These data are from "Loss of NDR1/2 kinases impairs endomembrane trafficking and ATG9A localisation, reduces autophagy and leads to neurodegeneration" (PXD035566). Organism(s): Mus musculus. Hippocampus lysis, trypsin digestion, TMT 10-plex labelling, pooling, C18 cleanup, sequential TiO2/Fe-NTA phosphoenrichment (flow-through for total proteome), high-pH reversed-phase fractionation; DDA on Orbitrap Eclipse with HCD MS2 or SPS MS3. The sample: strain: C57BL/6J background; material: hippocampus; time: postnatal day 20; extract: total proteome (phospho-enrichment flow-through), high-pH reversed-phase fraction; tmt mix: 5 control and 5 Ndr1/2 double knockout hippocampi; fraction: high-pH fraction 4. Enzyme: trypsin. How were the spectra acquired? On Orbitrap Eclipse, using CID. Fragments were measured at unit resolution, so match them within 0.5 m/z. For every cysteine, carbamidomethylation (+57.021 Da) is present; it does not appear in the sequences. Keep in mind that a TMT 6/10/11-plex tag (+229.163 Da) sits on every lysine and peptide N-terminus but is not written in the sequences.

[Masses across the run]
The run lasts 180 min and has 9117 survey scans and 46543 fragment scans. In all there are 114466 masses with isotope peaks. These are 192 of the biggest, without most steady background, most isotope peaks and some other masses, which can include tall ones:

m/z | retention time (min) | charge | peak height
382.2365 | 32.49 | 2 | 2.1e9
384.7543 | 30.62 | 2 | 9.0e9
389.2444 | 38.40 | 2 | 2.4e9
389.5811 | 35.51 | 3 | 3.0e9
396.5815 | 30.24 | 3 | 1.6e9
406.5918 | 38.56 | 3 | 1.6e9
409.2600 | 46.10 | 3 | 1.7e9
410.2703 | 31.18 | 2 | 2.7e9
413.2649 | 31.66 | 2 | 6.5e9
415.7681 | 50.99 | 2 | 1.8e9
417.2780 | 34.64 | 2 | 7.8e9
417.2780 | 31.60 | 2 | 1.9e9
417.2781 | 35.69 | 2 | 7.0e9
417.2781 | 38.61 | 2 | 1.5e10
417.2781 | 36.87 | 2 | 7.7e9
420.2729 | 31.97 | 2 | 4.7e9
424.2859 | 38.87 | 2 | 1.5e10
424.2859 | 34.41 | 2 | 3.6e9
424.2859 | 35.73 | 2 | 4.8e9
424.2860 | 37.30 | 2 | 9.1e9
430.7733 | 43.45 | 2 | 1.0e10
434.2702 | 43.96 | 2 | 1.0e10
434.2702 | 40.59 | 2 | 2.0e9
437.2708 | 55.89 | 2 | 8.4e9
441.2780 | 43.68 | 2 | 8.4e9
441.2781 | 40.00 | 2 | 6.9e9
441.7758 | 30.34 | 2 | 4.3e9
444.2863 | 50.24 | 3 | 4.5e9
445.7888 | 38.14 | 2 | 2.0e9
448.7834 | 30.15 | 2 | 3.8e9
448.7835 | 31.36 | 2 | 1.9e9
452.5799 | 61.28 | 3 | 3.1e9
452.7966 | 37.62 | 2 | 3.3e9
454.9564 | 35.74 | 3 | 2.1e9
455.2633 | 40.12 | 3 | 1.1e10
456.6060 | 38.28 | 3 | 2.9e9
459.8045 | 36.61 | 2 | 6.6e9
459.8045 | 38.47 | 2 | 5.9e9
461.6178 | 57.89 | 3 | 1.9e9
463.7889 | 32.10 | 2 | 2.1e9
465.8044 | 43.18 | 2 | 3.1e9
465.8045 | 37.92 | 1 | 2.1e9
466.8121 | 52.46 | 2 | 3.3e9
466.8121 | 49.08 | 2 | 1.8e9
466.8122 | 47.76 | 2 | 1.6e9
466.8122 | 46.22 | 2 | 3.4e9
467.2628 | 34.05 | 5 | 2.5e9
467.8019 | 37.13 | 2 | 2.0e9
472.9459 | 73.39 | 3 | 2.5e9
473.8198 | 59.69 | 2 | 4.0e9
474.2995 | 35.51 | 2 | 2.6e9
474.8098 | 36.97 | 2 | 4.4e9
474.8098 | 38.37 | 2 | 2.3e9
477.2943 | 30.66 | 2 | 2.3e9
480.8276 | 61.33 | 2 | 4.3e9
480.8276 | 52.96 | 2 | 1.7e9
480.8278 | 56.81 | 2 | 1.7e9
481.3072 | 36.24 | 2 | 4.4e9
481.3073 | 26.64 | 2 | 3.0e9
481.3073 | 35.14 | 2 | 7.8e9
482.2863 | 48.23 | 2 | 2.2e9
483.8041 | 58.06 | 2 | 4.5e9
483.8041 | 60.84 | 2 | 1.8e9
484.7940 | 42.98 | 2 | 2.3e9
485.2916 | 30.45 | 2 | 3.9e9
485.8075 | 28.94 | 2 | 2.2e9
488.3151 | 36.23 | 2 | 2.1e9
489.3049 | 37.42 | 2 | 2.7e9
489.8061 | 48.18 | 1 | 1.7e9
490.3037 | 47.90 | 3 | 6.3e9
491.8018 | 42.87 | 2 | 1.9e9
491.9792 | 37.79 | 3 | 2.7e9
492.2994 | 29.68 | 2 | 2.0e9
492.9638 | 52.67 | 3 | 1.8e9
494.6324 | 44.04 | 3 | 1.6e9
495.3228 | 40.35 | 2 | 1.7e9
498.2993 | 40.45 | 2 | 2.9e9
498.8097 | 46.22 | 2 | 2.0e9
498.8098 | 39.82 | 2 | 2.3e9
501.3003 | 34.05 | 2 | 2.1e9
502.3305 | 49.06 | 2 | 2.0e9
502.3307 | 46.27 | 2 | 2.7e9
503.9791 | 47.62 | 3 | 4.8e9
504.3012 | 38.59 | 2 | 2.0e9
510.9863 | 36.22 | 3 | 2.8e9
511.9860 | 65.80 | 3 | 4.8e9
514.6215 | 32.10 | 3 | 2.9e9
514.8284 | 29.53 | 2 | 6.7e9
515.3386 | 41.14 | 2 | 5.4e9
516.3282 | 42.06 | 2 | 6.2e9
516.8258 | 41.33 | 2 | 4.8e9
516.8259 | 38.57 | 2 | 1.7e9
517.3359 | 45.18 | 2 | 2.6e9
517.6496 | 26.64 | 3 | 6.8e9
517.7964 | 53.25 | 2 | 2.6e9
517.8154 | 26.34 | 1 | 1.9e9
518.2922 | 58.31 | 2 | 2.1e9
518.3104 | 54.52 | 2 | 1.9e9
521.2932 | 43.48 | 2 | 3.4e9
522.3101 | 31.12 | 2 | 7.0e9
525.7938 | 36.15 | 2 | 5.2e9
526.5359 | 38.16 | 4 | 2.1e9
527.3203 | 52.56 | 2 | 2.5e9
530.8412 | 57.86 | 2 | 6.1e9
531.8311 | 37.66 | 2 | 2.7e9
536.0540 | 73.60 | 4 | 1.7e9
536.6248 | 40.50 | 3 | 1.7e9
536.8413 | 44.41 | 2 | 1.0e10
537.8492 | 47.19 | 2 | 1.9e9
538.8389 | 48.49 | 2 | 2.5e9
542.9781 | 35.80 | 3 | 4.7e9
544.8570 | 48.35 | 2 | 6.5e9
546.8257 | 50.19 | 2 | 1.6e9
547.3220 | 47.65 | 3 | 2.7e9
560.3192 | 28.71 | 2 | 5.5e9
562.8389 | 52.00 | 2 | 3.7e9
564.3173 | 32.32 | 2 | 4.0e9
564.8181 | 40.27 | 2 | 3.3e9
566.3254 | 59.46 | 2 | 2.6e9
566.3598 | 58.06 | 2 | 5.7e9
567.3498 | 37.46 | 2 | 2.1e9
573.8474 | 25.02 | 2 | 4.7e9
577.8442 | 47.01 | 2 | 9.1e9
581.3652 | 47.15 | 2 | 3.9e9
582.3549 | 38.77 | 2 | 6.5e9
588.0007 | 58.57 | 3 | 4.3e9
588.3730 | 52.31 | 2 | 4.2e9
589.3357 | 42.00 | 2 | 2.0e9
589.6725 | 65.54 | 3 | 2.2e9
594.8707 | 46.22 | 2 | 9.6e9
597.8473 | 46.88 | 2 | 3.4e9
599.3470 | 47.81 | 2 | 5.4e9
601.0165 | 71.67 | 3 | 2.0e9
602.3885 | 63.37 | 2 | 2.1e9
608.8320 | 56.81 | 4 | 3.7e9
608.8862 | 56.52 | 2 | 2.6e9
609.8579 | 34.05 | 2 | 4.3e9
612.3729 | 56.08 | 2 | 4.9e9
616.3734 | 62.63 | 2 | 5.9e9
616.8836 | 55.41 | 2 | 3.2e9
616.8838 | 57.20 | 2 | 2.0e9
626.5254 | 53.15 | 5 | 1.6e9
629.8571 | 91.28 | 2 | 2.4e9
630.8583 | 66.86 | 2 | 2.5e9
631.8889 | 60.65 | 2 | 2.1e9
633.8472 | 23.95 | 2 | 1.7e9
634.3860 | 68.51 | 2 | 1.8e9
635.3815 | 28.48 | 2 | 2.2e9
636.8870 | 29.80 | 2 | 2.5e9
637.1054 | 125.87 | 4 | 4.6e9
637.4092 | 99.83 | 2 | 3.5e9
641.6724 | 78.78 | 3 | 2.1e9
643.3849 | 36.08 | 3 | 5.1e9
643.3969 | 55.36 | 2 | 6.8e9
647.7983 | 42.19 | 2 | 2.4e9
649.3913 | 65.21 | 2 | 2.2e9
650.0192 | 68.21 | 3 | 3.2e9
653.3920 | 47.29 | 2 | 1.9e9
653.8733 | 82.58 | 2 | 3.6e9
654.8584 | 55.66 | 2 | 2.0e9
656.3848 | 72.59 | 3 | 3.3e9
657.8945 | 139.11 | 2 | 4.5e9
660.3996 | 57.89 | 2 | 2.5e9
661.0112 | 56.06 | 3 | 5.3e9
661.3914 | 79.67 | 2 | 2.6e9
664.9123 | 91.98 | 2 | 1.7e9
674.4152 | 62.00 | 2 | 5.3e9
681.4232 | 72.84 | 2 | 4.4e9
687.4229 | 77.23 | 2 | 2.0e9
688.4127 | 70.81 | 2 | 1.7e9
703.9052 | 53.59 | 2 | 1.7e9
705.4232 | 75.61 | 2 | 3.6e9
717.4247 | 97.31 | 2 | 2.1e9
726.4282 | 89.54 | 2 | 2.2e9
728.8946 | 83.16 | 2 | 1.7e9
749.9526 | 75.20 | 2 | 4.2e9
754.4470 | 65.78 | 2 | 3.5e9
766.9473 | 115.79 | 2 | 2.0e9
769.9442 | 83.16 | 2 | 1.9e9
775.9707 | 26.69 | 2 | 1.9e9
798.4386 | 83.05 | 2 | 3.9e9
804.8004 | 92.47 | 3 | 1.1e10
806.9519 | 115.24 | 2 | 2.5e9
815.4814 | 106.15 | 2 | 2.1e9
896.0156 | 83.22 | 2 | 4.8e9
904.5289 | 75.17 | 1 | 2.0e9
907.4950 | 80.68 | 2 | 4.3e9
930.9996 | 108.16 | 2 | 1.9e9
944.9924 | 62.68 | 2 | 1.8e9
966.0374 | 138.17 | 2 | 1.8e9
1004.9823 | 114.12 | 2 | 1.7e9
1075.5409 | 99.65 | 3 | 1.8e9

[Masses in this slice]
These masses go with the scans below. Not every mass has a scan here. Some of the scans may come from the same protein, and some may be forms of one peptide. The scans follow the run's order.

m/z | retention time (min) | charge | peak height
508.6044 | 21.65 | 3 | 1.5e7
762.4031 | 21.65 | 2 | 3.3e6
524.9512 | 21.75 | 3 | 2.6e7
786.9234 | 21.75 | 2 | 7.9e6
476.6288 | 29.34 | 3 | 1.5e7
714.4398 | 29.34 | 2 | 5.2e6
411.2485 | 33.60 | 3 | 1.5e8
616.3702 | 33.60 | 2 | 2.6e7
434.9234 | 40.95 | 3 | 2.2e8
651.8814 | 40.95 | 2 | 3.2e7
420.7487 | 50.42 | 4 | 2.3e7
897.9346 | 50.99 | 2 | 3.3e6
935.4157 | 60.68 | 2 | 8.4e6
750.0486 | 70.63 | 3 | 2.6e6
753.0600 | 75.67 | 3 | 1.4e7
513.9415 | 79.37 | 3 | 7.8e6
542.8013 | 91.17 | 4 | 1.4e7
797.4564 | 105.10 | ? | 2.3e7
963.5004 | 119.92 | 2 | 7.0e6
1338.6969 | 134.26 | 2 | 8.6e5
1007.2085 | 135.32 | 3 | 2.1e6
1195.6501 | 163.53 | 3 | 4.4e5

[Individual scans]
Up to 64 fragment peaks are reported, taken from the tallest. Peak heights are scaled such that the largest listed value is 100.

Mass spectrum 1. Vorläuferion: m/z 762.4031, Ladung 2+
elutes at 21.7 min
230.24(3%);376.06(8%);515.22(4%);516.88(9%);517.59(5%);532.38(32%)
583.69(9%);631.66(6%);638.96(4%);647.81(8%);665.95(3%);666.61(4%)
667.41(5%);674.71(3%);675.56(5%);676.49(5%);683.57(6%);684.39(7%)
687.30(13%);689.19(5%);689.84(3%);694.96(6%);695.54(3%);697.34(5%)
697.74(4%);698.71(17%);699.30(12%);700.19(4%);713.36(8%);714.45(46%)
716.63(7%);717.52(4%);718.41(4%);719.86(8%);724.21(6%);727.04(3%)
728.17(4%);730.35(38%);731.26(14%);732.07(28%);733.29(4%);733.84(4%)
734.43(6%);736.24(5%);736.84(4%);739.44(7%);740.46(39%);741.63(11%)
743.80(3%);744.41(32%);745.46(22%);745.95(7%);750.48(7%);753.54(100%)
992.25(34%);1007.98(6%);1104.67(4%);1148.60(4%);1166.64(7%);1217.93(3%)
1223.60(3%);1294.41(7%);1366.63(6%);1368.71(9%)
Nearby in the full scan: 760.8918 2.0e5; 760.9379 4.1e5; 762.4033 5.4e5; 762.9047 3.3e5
Fragment annotation: [(376.06, "y1"), (532.38, "y2"), (734.43, "y4"), (1223.60, "y8"), (689.19, "b4"), (992.25, "b7"), (1148.60, "b8"), (515.22, "y2-NH3"), (753.54, "precursor-H2O^2")]
Sequences that fit:
1) ACNNTSDRK | high
Protein: Inositol 1,4,5-trisphosphate-gated calcium channel ITPR1 (Itpr1, P11881)

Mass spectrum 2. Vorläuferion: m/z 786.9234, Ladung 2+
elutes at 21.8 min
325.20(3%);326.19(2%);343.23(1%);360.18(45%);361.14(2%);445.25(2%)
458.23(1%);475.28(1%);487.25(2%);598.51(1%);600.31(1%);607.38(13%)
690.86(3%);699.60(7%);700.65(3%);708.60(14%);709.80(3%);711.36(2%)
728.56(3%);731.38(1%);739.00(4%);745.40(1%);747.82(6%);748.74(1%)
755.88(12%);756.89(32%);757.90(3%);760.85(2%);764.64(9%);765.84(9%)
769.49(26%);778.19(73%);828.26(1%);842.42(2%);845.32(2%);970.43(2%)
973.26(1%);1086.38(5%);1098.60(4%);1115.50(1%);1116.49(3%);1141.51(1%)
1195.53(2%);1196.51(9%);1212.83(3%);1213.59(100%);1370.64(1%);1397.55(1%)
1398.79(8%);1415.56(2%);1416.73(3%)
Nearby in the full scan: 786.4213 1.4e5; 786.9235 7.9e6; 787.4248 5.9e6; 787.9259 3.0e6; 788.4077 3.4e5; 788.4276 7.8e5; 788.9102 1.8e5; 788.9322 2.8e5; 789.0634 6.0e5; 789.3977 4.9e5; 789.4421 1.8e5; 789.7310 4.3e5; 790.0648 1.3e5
Fragment annotation: [(360.18, "y3"), (1086.38, "y9"), (728.56, "b4"), (842.42, "b5"), (1098.60, "b7"), (1213.59, "b8"), (607.38, "b8^2"), (1398.79, "b10"), (1196.51, "b8-NH3"), (778.19, "precursor-H2O^2"), (361.14, "y3 13C")]
Sequences that fit:
1) TRLQNQQN(+0.98)GQR | high
Protein: Mitochondrial glutamate carrier 1 (Slc25a22, Q9D6M3)

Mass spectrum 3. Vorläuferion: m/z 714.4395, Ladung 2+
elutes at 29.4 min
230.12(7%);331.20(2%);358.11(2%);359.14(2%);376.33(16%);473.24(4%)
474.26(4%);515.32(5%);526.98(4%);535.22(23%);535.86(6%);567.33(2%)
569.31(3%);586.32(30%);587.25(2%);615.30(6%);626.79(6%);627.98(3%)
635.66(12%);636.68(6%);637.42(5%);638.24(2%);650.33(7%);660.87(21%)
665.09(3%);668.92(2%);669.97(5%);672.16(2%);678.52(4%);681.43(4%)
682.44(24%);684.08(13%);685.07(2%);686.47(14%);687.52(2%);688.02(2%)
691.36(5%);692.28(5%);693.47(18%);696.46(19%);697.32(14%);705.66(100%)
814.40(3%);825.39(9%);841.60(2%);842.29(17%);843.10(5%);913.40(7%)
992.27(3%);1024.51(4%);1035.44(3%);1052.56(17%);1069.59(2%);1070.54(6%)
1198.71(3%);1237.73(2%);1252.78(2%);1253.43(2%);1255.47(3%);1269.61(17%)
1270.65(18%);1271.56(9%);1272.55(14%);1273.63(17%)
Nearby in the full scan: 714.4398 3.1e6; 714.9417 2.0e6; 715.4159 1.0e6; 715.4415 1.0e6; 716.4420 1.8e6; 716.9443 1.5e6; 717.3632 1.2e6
Fragment annotation: [(376.33, "y1"), (913.40, "y6"), (1069.59, "y7"), (535.22, "y7^2"), (515.32, "b2"), (1052.56, "b7"), (1035.44, "b7-NH3"), (331.20, "a1"), (814.40, "a5"), (1024.51, "a7"), (586.32, "b3 or y3"), (696.46, "b4-H2O or y4-H2O"), (825.39, "b5-NH3 or y5-NH3"), (842.29, "b5 or y5"), (705.66, "precursor-H2O^2")]
Sequences that fit:
1) ERAQQPLK | fairly high
Protein: Chromogranin-A (Chga, P26339)

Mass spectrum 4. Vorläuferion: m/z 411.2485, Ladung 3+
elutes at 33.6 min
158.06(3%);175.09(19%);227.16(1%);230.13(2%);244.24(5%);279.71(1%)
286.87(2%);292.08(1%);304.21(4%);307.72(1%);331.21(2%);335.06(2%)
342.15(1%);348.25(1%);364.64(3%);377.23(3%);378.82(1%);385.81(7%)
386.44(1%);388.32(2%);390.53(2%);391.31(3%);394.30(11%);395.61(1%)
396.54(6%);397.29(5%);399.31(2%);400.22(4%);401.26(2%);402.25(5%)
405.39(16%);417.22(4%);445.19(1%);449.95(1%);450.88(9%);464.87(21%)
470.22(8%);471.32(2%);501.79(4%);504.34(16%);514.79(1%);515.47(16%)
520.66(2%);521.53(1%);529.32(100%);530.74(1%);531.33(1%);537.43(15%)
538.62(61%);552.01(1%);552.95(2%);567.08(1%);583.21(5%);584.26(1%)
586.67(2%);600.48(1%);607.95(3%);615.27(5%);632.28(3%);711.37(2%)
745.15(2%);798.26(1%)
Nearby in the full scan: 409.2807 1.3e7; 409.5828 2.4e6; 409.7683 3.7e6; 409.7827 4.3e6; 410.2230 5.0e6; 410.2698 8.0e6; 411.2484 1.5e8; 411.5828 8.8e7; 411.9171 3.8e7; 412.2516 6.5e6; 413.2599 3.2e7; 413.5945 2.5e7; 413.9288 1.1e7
Fragment annotation: [(175.09, "y1"), (304.21, "y2"), (417.22, "y3"), (504.34, "y4"), (632.28, "y5"), (464.87, "b6^2"), (529.32, "b7^2"), (158.06, "y1-NH3"), (400.22, "y3-NH3"), (470.22, "b2-NH3"), (405.39, "precursor-H2O^3"), (471.32, "b2-NH3 13C")]
Sequences that fit:
1) TRLQSLER | high
Protein: Mitochondrial glutamate carrier 1 (Slc25a22, Q9D6M3)

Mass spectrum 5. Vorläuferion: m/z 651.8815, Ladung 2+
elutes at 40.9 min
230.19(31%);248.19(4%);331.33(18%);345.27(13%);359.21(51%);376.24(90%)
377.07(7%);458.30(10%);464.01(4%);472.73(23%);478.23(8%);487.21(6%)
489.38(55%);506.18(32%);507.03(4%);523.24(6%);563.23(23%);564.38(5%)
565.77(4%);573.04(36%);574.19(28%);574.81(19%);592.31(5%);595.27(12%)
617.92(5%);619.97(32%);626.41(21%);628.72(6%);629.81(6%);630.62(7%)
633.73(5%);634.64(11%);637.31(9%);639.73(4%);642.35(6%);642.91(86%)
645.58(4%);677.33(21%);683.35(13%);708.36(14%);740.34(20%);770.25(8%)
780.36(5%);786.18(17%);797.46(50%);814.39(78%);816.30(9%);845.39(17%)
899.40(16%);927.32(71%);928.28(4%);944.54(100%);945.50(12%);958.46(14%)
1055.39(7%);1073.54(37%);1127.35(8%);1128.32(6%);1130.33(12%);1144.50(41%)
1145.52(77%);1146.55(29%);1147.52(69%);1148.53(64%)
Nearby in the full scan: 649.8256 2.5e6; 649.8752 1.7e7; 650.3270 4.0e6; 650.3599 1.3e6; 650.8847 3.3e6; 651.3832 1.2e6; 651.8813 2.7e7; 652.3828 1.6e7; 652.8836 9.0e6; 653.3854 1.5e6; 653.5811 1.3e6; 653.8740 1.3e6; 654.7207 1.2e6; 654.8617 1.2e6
Fragment annotation: [(376.24, "y1"), (489.38, "y2"), (626.41, "y3"), (683.35, "y4"), (740.34, "y5"), (797.46, "y6"), (944.54, "y7"), (472.73, "y7^2"), (359.21, "b1"), (506.18, "b2"), (563.23, "b3"), (677.33, "b5"), (814.39, "b6"), (927.32, "b7"), (780.36, "y6-NH3"), (331.33, "a1"), (478.23, "a2"), (592.31, "a4"), (642.91, "precursor-H2O^2"), (377.07, "y1 13C"), (507.03, "b2 13C"), (564.38, "b3 13C"), (928.28, "b7 13C"), (945.50, "y7 13C")]
Sequences that fit:
1) EFGGGHIK | high
Protein: Twinfilin-1 (Twf1, Q91YR1) (or a close relative)

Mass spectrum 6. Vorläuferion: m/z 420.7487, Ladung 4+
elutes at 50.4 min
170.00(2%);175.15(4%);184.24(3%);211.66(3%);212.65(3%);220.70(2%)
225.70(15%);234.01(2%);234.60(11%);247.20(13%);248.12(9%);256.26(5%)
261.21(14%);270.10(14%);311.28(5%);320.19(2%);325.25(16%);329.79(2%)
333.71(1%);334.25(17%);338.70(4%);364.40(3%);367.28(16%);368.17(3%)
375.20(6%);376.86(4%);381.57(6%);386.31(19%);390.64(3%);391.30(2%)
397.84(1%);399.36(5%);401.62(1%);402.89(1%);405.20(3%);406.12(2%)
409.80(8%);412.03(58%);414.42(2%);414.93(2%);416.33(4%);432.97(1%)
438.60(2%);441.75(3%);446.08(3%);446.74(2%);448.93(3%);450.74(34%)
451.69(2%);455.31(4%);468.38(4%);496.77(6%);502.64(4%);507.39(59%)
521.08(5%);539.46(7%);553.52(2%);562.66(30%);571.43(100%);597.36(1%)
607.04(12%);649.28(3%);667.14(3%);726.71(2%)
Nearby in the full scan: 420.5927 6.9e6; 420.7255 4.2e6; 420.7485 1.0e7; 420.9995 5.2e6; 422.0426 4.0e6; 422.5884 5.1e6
Fragment annotation: [(175.15, "y1"), (386.31, "y6^2"), (450.74, "y7^2"), (507.39, "y8^2"), (571.43, "y9^2"), (607.04, "y10^2"), (367.28, "b1"), (468.38, "b2"), (234.60, "b2^2"), (539.46, "b3"), (270.10, "b3^2"), (334.25, "b4^2"), (455.31, "b6^2"), (368.17, "b1 13C")]
Sequences that fit:
1) HTAQIEIVRLDR | high
Protein: Inositol 1,4,5-trisphosphate-gated calcium channel ITPR1 (Itpr1, P11881)

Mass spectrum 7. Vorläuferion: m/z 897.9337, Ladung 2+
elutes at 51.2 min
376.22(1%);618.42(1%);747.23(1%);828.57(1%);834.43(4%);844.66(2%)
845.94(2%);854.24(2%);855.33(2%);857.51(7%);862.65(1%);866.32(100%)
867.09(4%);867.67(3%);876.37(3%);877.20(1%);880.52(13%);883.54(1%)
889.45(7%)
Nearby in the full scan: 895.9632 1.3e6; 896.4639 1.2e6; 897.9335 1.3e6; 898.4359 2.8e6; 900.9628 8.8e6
Fragment annotation: -
Sequences that fit: unknown

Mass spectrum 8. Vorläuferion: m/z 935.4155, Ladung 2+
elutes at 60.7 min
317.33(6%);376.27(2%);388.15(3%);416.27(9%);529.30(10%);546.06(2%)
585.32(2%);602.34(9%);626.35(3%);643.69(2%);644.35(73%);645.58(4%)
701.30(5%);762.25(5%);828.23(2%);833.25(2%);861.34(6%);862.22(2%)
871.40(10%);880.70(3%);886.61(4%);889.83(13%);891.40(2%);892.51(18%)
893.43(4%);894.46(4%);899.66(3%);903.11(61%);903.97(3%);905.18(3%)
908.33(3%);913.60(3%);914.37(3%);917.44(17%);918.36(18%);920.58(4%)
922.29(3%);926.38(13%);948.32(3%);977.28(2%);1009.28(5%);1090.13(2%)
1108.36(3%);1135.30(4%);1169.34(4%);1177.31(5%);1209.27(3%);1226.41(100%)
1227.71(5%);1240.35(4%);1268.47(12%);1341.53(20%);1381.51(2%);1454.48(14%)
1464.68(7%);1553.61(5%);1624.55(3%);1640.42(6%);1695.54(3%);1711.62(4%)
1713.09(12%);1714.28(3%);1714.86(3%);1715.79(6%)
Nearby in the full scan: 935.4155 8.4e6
Fragment annotation: [(602.34, "y5"), (762.25, "y6"), (922.29, "y7"), (1009.28, "y8"), (1169.34, "y9"), (1226.41, "y10"), (1341.53, "y11"), (1454.48, "y12"), (1553.61, "y13"), (317.33, "b1"), (416.27, "b2"), (529.30, "b3"), (644.35, "b4"), (701.30, "b5"), (861.34, "b6"), (948.32, "b7"), (1108.36, "b8"), (1268.47, "b9"), (1464.68, "b11"), (1624.55, "b12"), (1695.54, "b13"), (626.35, "b4-H2O"), (926.38, "precursor-H2O^2"), (862.22, "b6 13C")]
Sequences that fit:
1) SVLDGCSCCPVCAR | high
Protein: CCN family member 3 (Ccn3, Q64299)

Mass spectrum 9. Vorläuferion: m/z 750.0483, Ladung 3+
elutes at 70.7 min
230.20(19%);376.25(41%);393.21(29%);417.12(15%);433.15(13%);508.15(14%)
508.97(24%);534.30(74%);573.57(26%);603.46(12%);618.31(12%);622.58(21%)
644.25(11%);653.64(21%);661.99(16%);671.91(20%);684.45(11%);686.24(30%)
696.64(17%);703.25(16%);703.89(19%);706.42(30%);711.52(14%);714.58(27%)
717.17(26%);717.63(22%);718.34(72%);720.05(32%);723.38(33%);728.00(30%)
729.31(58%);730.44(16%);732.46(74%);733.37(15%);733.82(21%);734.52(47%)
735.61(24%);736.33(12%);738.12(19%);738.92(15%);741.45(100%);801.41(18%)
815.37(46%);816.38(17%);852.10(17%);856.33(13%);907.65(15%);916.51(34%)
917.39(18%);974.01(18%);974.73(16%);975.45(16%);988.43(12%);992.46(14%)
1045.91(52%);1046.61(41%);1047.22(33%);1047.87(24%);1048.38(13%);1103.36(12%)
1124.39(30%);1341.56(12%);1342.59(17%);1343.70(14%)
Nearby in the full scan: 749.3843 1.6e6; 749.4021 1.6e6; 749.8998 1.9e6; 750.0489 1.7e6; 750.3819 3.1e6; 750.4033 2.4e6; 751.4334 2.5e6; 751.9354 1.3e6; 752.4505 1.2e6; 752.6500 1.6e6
Fragment annotation: [(417.12, "y3"), (718.34, "y6"), (815.37, "y7"), (1103.36, "y9"), (738.12, "y12^2"), (974.73, "y16^2"), (618.31, "b4"), (508.97, "b7^2"), (573.57, "b8^2"), (653.64, "b9^2"), (717.63, "b10^2"), (801.41, "b12^2"), (852.10, "b13^2"), (916.51, "b14^2"), (907.65, "b14-H2O^2"), (816.38, "y7 13C")]
Sequences that fit:
1) AFGIRLEECQPATENQR | high
Protein: Rho GTPase-activating protein 23 (Arhgap23, Q69ZH9)

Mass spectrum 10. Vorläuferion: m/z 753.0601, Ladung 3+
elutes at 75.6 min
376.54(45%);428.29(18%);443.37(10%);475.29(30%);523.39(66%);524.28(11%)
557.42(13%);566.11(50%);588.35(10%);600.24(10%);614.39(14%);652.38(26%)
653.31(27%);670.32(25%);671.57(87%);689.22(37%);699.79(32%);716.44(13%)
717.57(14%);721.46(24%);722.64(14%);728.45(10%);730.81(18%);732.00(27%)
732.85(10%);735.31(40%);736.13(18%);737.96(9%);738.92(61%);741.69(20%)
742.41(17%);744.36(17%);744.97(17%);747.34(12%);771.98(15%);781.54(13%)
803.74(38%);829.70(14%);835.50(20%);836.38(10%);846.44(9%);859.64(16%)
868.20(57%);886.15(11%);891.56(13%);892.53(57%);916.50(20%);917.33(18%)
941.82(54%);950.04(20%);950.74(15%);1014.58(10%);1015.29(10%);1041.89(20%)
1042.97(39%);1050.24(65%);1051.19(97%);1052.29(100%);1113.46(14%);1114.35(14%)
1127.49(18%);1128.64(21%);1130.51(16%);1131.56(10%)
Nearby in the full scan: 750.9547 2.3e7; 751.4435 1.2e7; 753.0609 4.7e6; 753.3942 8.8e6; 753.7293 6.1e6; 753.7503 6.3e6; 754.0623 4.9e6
Fragment annotation: [(376.54, "y1"), (523.39, "y2"), (652.38, "y3"), (916.50, "y5"), (1127.49, "y7"), (829.70, "y11^2"), (886.15, "y12^2"), (950.04, "y13^2"), (600.24, "b3"), (443.37, "b5^2"), (1130.51, "b7"), (566.11, "b7^2"), (614.39, "b8^2"), (671.57, "b9^2"), (803.74, "b11^2"), (868.20, "b12^2"), (941.82, "b13^2"), (747.34, "precursor-H2O^3"), (524.28, "y2 13C"), (1131.56, "b7 13C")]
Sequences that fit:
1) EQIREMNPNYTEFK | high
Protein: Glycogen synthase kinase-3 beta (Gsk3b, Q9WV60) (or a close relative)

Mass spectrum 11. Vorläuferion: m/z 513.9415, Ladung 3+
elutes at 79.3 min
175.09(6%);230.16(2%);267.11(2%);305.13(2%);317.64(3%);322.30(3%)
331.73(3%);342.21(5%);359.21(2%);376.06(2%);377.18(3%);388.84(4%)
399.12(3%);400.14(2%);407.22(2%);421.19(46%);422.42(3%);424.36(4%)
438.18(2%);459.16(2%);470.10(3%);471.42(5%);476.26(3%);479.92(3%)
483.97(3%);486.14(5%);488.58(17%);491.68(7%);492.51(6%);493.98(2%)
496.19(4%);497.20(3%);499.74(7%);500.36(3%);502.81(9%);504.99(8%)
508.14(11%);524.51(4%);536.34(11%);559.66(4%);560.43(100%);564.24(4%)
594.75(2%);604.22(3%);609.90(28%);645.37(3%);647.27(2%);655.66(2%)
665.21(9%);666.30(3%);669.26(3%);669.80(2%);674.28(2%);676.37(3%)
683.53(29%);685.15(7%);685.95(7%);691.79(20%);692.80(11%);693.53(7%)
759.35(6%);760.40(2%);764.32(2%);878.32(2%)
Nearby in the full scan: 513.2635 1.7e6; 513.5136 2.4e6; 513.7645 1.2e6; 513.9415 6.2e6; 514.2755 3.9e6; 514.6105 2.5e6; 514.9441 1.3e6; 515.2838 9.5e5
Fragment annotation: [(175.09, "y1"), (322.30, "y2"), (421.19, "y3"), (536.34, "y4"), (665.21, "y5"), (764.32, "y6"), (878.32, "y7"), (377.18, "b1"), (502.81, "b6^2"), (560.43, "b7^2"), (609.90, "b8^2"), (683.53, "b9^2"), (645.37, "b3-NH3"), (508.14, "precursor-H2O^3"), (666.30, "y5 13C")]
Sequences that fit:
1) FRENVEDVFR | high
Protein: Rho-related GTP-binding protein RhoF (Rhof, Q8BYP3)

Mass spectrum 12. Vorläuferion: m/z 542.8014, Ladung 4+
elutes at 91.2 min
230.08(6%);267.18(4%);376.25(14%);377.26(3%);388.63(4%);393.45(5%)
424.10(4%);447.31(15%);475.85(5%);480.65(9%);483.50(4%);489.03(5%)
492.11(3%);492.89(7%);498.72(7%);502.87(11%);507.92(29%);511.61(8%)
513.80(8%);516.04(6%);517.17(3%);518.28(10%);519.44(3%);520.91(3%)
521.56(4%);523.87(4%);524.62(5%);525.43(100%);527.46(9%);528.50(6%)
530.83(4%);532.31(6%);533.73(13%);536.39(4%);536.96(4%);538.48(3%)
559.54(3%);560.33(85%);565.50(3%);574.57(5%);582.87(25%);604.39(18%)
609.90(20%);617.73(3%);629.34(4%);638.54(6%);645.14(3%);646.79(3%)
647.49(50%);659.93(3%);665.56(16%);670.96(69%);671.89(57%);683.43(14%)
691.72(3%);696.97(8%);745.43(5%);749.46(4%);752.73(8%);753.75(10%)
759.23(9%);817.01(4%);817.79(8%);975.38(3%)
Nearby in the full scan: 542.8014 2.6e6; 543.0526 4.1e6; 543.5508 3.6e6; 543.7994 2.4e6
Compared with scan 11, the neutral mass is about 628.37 Da heavier. The peaks in common include that scan's b6^2, b7^2, b8^2 and b9^2.
Fragment annotation: [(376.25, "y1"), (447.31, "y2"), (518.28, "y3"), (525.43, "y7^2"), (582.87, "y8^2"), (696.97, "y10^2"), (753.75, "y11^2"), (502.87, "b6^2"), (560.33, "b7^2"), (609.90, "b8^2"), (683.43, "b9^2"), (629.34, "y4-H2O"), (647.49, "y4 or y9^2"), (519.44, "y3 13C")]
Sequences that fit:
1) FRENVEDVFREAAK | high
Protein: Rho-related GTP-binding protein RhoF (Rhof, Q8BYP3)

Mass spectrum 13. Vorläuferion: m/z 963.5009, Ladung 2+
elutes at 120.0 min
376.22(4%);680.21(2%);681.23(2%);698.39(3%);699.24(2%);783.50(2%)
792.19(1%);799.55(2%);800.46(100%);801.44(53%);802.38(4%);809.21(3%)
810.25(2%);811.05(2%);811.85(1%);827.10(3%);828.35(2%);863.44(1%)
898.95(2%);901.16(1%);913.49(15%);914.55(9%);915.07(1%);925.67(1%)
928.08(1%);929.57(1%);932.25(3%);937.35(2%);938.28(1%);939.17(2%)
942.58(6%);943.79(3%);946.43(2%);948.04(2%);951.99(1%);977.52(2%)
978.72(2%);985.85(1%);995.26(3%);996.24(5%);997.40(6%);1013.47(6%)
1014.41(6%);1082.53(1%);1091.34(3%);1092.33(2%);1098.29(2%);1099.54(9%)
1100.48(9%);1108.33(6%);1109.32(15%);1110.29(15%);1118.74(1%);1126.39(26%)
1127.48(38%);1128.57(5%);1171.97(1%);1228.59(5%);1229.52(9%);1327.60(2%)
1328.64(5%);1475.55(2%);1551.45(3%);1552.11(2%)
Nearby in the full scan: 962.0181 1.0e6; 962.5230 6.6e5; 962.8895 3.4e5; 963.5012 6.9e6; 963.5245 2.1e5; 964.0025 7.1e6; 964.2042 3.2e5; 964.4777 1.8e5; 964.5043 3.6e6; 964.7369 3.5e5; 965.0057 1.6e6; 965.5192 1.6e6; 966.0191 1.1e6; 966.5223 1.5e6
Fragment annotation: -
Sequences that fit: unknown

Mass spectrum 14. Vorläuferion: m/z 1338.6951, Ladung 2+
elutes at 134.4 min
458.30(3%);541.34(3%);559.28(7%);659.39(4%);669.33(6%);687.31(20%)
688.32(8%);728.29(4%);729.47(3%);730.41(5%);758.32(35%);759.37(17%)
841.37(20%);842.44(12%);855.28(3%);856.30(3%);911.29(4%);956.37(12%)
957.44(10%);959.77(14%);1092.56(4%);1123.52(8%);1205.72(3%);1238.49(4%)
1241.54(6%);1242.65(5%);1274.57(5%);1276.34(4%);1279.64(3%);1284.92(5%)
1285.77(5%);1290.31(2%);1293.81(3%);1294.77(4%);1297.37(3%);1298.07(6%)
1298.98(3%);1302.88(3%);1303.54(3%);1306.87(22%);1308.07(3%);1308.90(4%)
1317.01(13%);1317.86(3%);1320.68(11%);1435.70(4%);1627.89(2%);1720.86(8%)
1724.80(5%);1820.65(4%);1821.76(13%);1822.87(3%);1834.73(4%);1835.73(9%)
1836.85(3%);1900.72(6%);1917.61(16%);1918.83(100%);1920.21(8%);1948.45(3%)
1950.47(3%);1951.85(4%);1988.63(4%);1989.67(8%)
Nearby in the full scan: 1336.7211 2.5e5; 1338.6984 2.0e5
Fragment annotation: [(728.29, "y6"), (841.37, "y7"), (956.37, "y8"), (1241.54, "y11"), (1724.80, "y16"), (1821.76, "y17"), (911.29, "y17^2"), (1918.83, "y18"), (959.77, "y18^2"), (458.30, "b2"), (559.28, "b3"), (687.31, "b4"), (758.32, "b5"), (855.28, "b6"), (1435.70, "b12"), (1720.86, "b15"), (1835.73, "b16"), (541.34, "b3-H2O"), (669.33, "b4-H2O"), (659.39, "a4"), (730.41, "a5"), (688.32, "b4 13C"), (759.37, "b5 13C"), (842.44, "y7 13C"), (1242.65, "y11 13C"), (1822.87, "y17 13C"), (1836.85, "b16 13C")]
Sequences that fit:
1) DLTQAPPPSGLQ(+0.98)GLDDIGYIGYR | fairly high
Protein: Rho GTPase-activating protein 23 (Arhgap23, Q69ZH9)

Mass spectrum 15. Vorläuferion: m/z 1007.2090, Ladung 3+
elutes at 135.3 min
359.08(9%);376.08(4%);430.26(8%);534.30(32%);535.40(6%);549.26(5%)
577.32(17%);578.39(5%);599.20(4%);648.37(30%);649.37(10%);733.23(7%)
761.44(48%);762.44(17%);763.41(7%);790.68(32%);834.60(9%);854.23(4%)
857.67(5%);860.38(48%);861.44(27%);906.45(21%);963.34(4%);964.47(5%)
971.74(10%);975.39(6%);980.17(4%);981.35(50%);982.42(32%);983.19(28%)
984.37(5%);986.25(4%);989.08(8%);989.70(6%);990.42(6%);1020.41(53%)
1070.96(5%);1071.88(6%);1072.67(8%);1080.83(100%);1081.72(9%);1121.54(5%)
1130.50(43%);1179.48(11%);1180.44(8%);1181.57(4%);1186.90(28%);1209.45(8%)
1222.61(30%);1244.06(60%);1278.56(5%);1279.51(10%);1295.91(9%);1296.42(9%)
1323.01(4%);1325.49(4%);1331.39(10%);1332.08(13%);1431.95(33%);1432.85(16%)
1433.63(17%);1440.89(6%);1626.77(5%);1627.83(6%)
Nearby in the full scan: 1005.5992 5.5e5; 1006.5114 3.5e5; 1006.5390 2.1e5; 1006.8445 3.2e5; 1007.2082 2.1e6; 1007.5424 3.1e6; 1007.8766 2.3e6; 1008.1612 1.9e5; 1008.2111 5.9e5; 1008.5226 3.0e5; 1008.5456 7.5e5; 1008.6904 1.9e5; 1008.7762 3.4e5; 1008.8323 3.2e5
Fragment annotation: [(534.30, "y3"), (649.37, "y4"), (834.60, "y6"), (981.35, "y7"), (1209.45, "y9"), (790.68, "y12^2"), (1080.83, "y18^2"), (1130.50, "y19^2"), (1186.90, "y20^2"), (1222.61, "y21^2"), (1295.91, "y22^2"), (1331.39, "y23^2"), (359.08, "b1"), (430.26, "b2"), (577.32, "b3"), (648.37, "b4"), (761.44, "b5"), (860.38, "b6"), (1440.89, "b12"), (906.45, "b15^2"), (1020.41, "b17^2"), (1244.06, "b21^2"), (1279.51, "b22^2"), (964.47, "y7-NH3"), (535.40, "y3 13C"), (578.39, "b3 13C"), (762.44, "b5 13C"), (861.44, "b6 13C"), (982.42, "y7 13C")]
Sequences that fit:
1) EAFAIVPVSPAEVRDLDFANDASK | high
Protein: Inositol 1,4,5-trisphosphate-gated calcium channel ITPR1 (Itpr1, P11881)

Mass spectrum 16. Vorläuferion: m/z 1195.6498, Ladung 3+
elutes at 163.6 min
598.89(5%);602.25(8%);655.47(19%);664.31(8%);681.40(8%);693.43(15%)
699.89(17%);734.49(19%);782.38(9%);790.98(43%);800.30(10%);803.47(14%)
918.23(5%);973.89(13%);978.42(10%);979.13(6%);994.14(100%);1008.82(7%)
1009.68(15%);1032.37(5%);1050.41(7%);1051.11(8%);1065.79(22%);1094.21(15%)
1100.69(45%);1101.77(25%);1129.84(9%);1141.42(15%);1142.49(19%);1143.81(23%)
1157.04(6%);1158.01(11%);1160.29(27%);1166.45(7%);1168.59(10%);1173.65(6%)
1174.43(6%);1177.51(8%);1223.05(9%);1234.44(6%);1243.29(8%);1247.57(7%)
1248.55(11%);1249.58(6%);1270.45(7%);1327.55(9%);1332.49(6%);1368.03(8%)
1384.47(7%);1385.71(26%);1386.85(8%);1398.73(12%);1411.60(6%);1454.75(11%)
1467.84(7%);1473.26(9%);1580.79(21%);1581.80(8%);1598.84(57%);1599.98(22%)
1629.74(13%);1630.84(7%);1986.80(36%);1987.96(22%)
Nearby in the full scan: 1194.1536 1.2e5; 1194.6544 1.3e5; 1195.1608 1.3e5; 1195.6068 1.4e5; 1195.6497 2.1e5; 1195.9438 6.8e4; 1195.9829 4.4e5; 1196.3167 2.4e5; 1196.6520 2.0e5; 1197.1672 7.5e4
Fragment annotation: [(803.47, "y5"), (1385.71, "y11"), (693.43, "y11^2"), (1629.74, "y13"), (994.14, "y16^2"), (1050.41, "y17^2"), (1094.21, "y18^2"), (1129.84, "y19^2"), (681.40, "b5"), (782.38, "b6"), (1327.55, "b11"), (1398.73, "b12"), (699.89, "b12^2"), (1598.84, "b14"), (978.42, "b17^2"), (1243.29, "b22^2"), (1467.84, "b13-H2O"), (1580.79, "b14-H2O"), (1100.69, "y8 or b19^2"), (1386.85, "y11 13C"), (1581.80, "b14-H2O 13C"), (1599.98, "b14 13C"), (1630.84, "y13 13C")]
Sequences that fit:
1) VAPLATTEDSLASIPFIDEPTSPSIDLQAK | fairly high
Protein: Rho GTPase-activating protein 23 (Arhgap23, Q69ZH9)

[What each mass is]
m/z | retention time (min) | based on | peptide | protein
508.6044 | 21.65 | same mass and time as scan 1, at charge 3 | ACNNTSDRK | Itpr1
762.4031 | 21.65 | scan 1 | ACNNTSDRK | Itpr1
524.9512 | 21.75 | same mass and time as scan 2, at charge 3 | TRLQNQQN(+0.98)GQR | Slc25a22
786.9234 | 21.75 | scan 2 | TRLQNQQN(+0.98)GQR | Slc25a22
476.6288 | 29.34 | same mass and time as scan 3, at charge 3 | ERAQQPLK | Chga
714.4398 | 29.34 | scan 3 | ERAQQPLK | Chga
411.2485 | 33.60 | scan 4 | TRLQSLER | Slc25a22
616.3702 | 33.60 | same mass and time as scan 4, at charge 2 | TRLQSLER | Slc25a22
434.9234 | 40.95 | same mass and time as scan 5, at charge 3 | EFGGGHIK | Twf1 (or a close relative)
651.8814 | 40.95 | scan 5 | EFGGGHIK | Twf1 (or a close relative)
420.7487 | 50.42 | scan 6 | HTAQIEIVRLDR | Itpr1
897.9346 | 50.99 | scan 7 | unknown | -
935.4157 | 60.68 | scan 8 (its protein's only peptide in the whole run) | SVLDGCSCCPVCAR | Ccn3 (rests on one peptide)
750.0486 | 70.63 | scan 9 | AFGIRLEECQPATENQR | Arhgap23
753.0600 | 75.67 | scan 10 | EQIREMNPNYTEFK | Gsk3b (or a close relative)
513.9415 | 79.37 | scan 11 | FRENVEDVFR | Rhof
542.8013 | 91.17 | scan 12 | FRENVEDVFREAAK | Rhof
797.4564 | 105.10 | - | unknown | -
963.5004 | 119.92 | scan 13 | unknown | -
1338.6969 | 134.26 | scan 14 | DLTQAPPPSGLQ(+0.98)GLDDIGYIGYR | Arhgap23
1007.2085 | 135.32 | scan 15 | EAFAIVPVSPAEVRDLDFANDASK | Itpr1
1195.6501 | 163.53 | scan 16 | VAPLATTEDSLASIPFIDEPTSPSIDLQAK | Arhgap23

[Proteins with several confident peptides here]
- Scans 1, 6 and 15: 3 peptides of Inositol 1,4,5-trisphosphate-gated calcium channel ITPR1 (Itpr1, P11881). These scans cover residues 428-451, 1460-1468 and 2191-2202 of its 2749 residues.
- Scans 2 and 4: 2 peptides of Mitochondrial glutamate carrier 1 (Slc25a22, Q9D6M3). These scans cover residues 34-44 and 251-258 of its 323 residues.
- Scans 9, 14 and 16: 3 peptides of Rho GTPase-activating protein 23 (Arhgap23, Q69ZH9). These scans cover residues 396-418, 529-558 and 898-914 of its 1483 residues.
- Scans 11 and 12: 2 peptides of Rho-related GTP-binding protein RhoF (Rhof, Q8BYP3). These scans cover residues 177-190 of its 211 residues.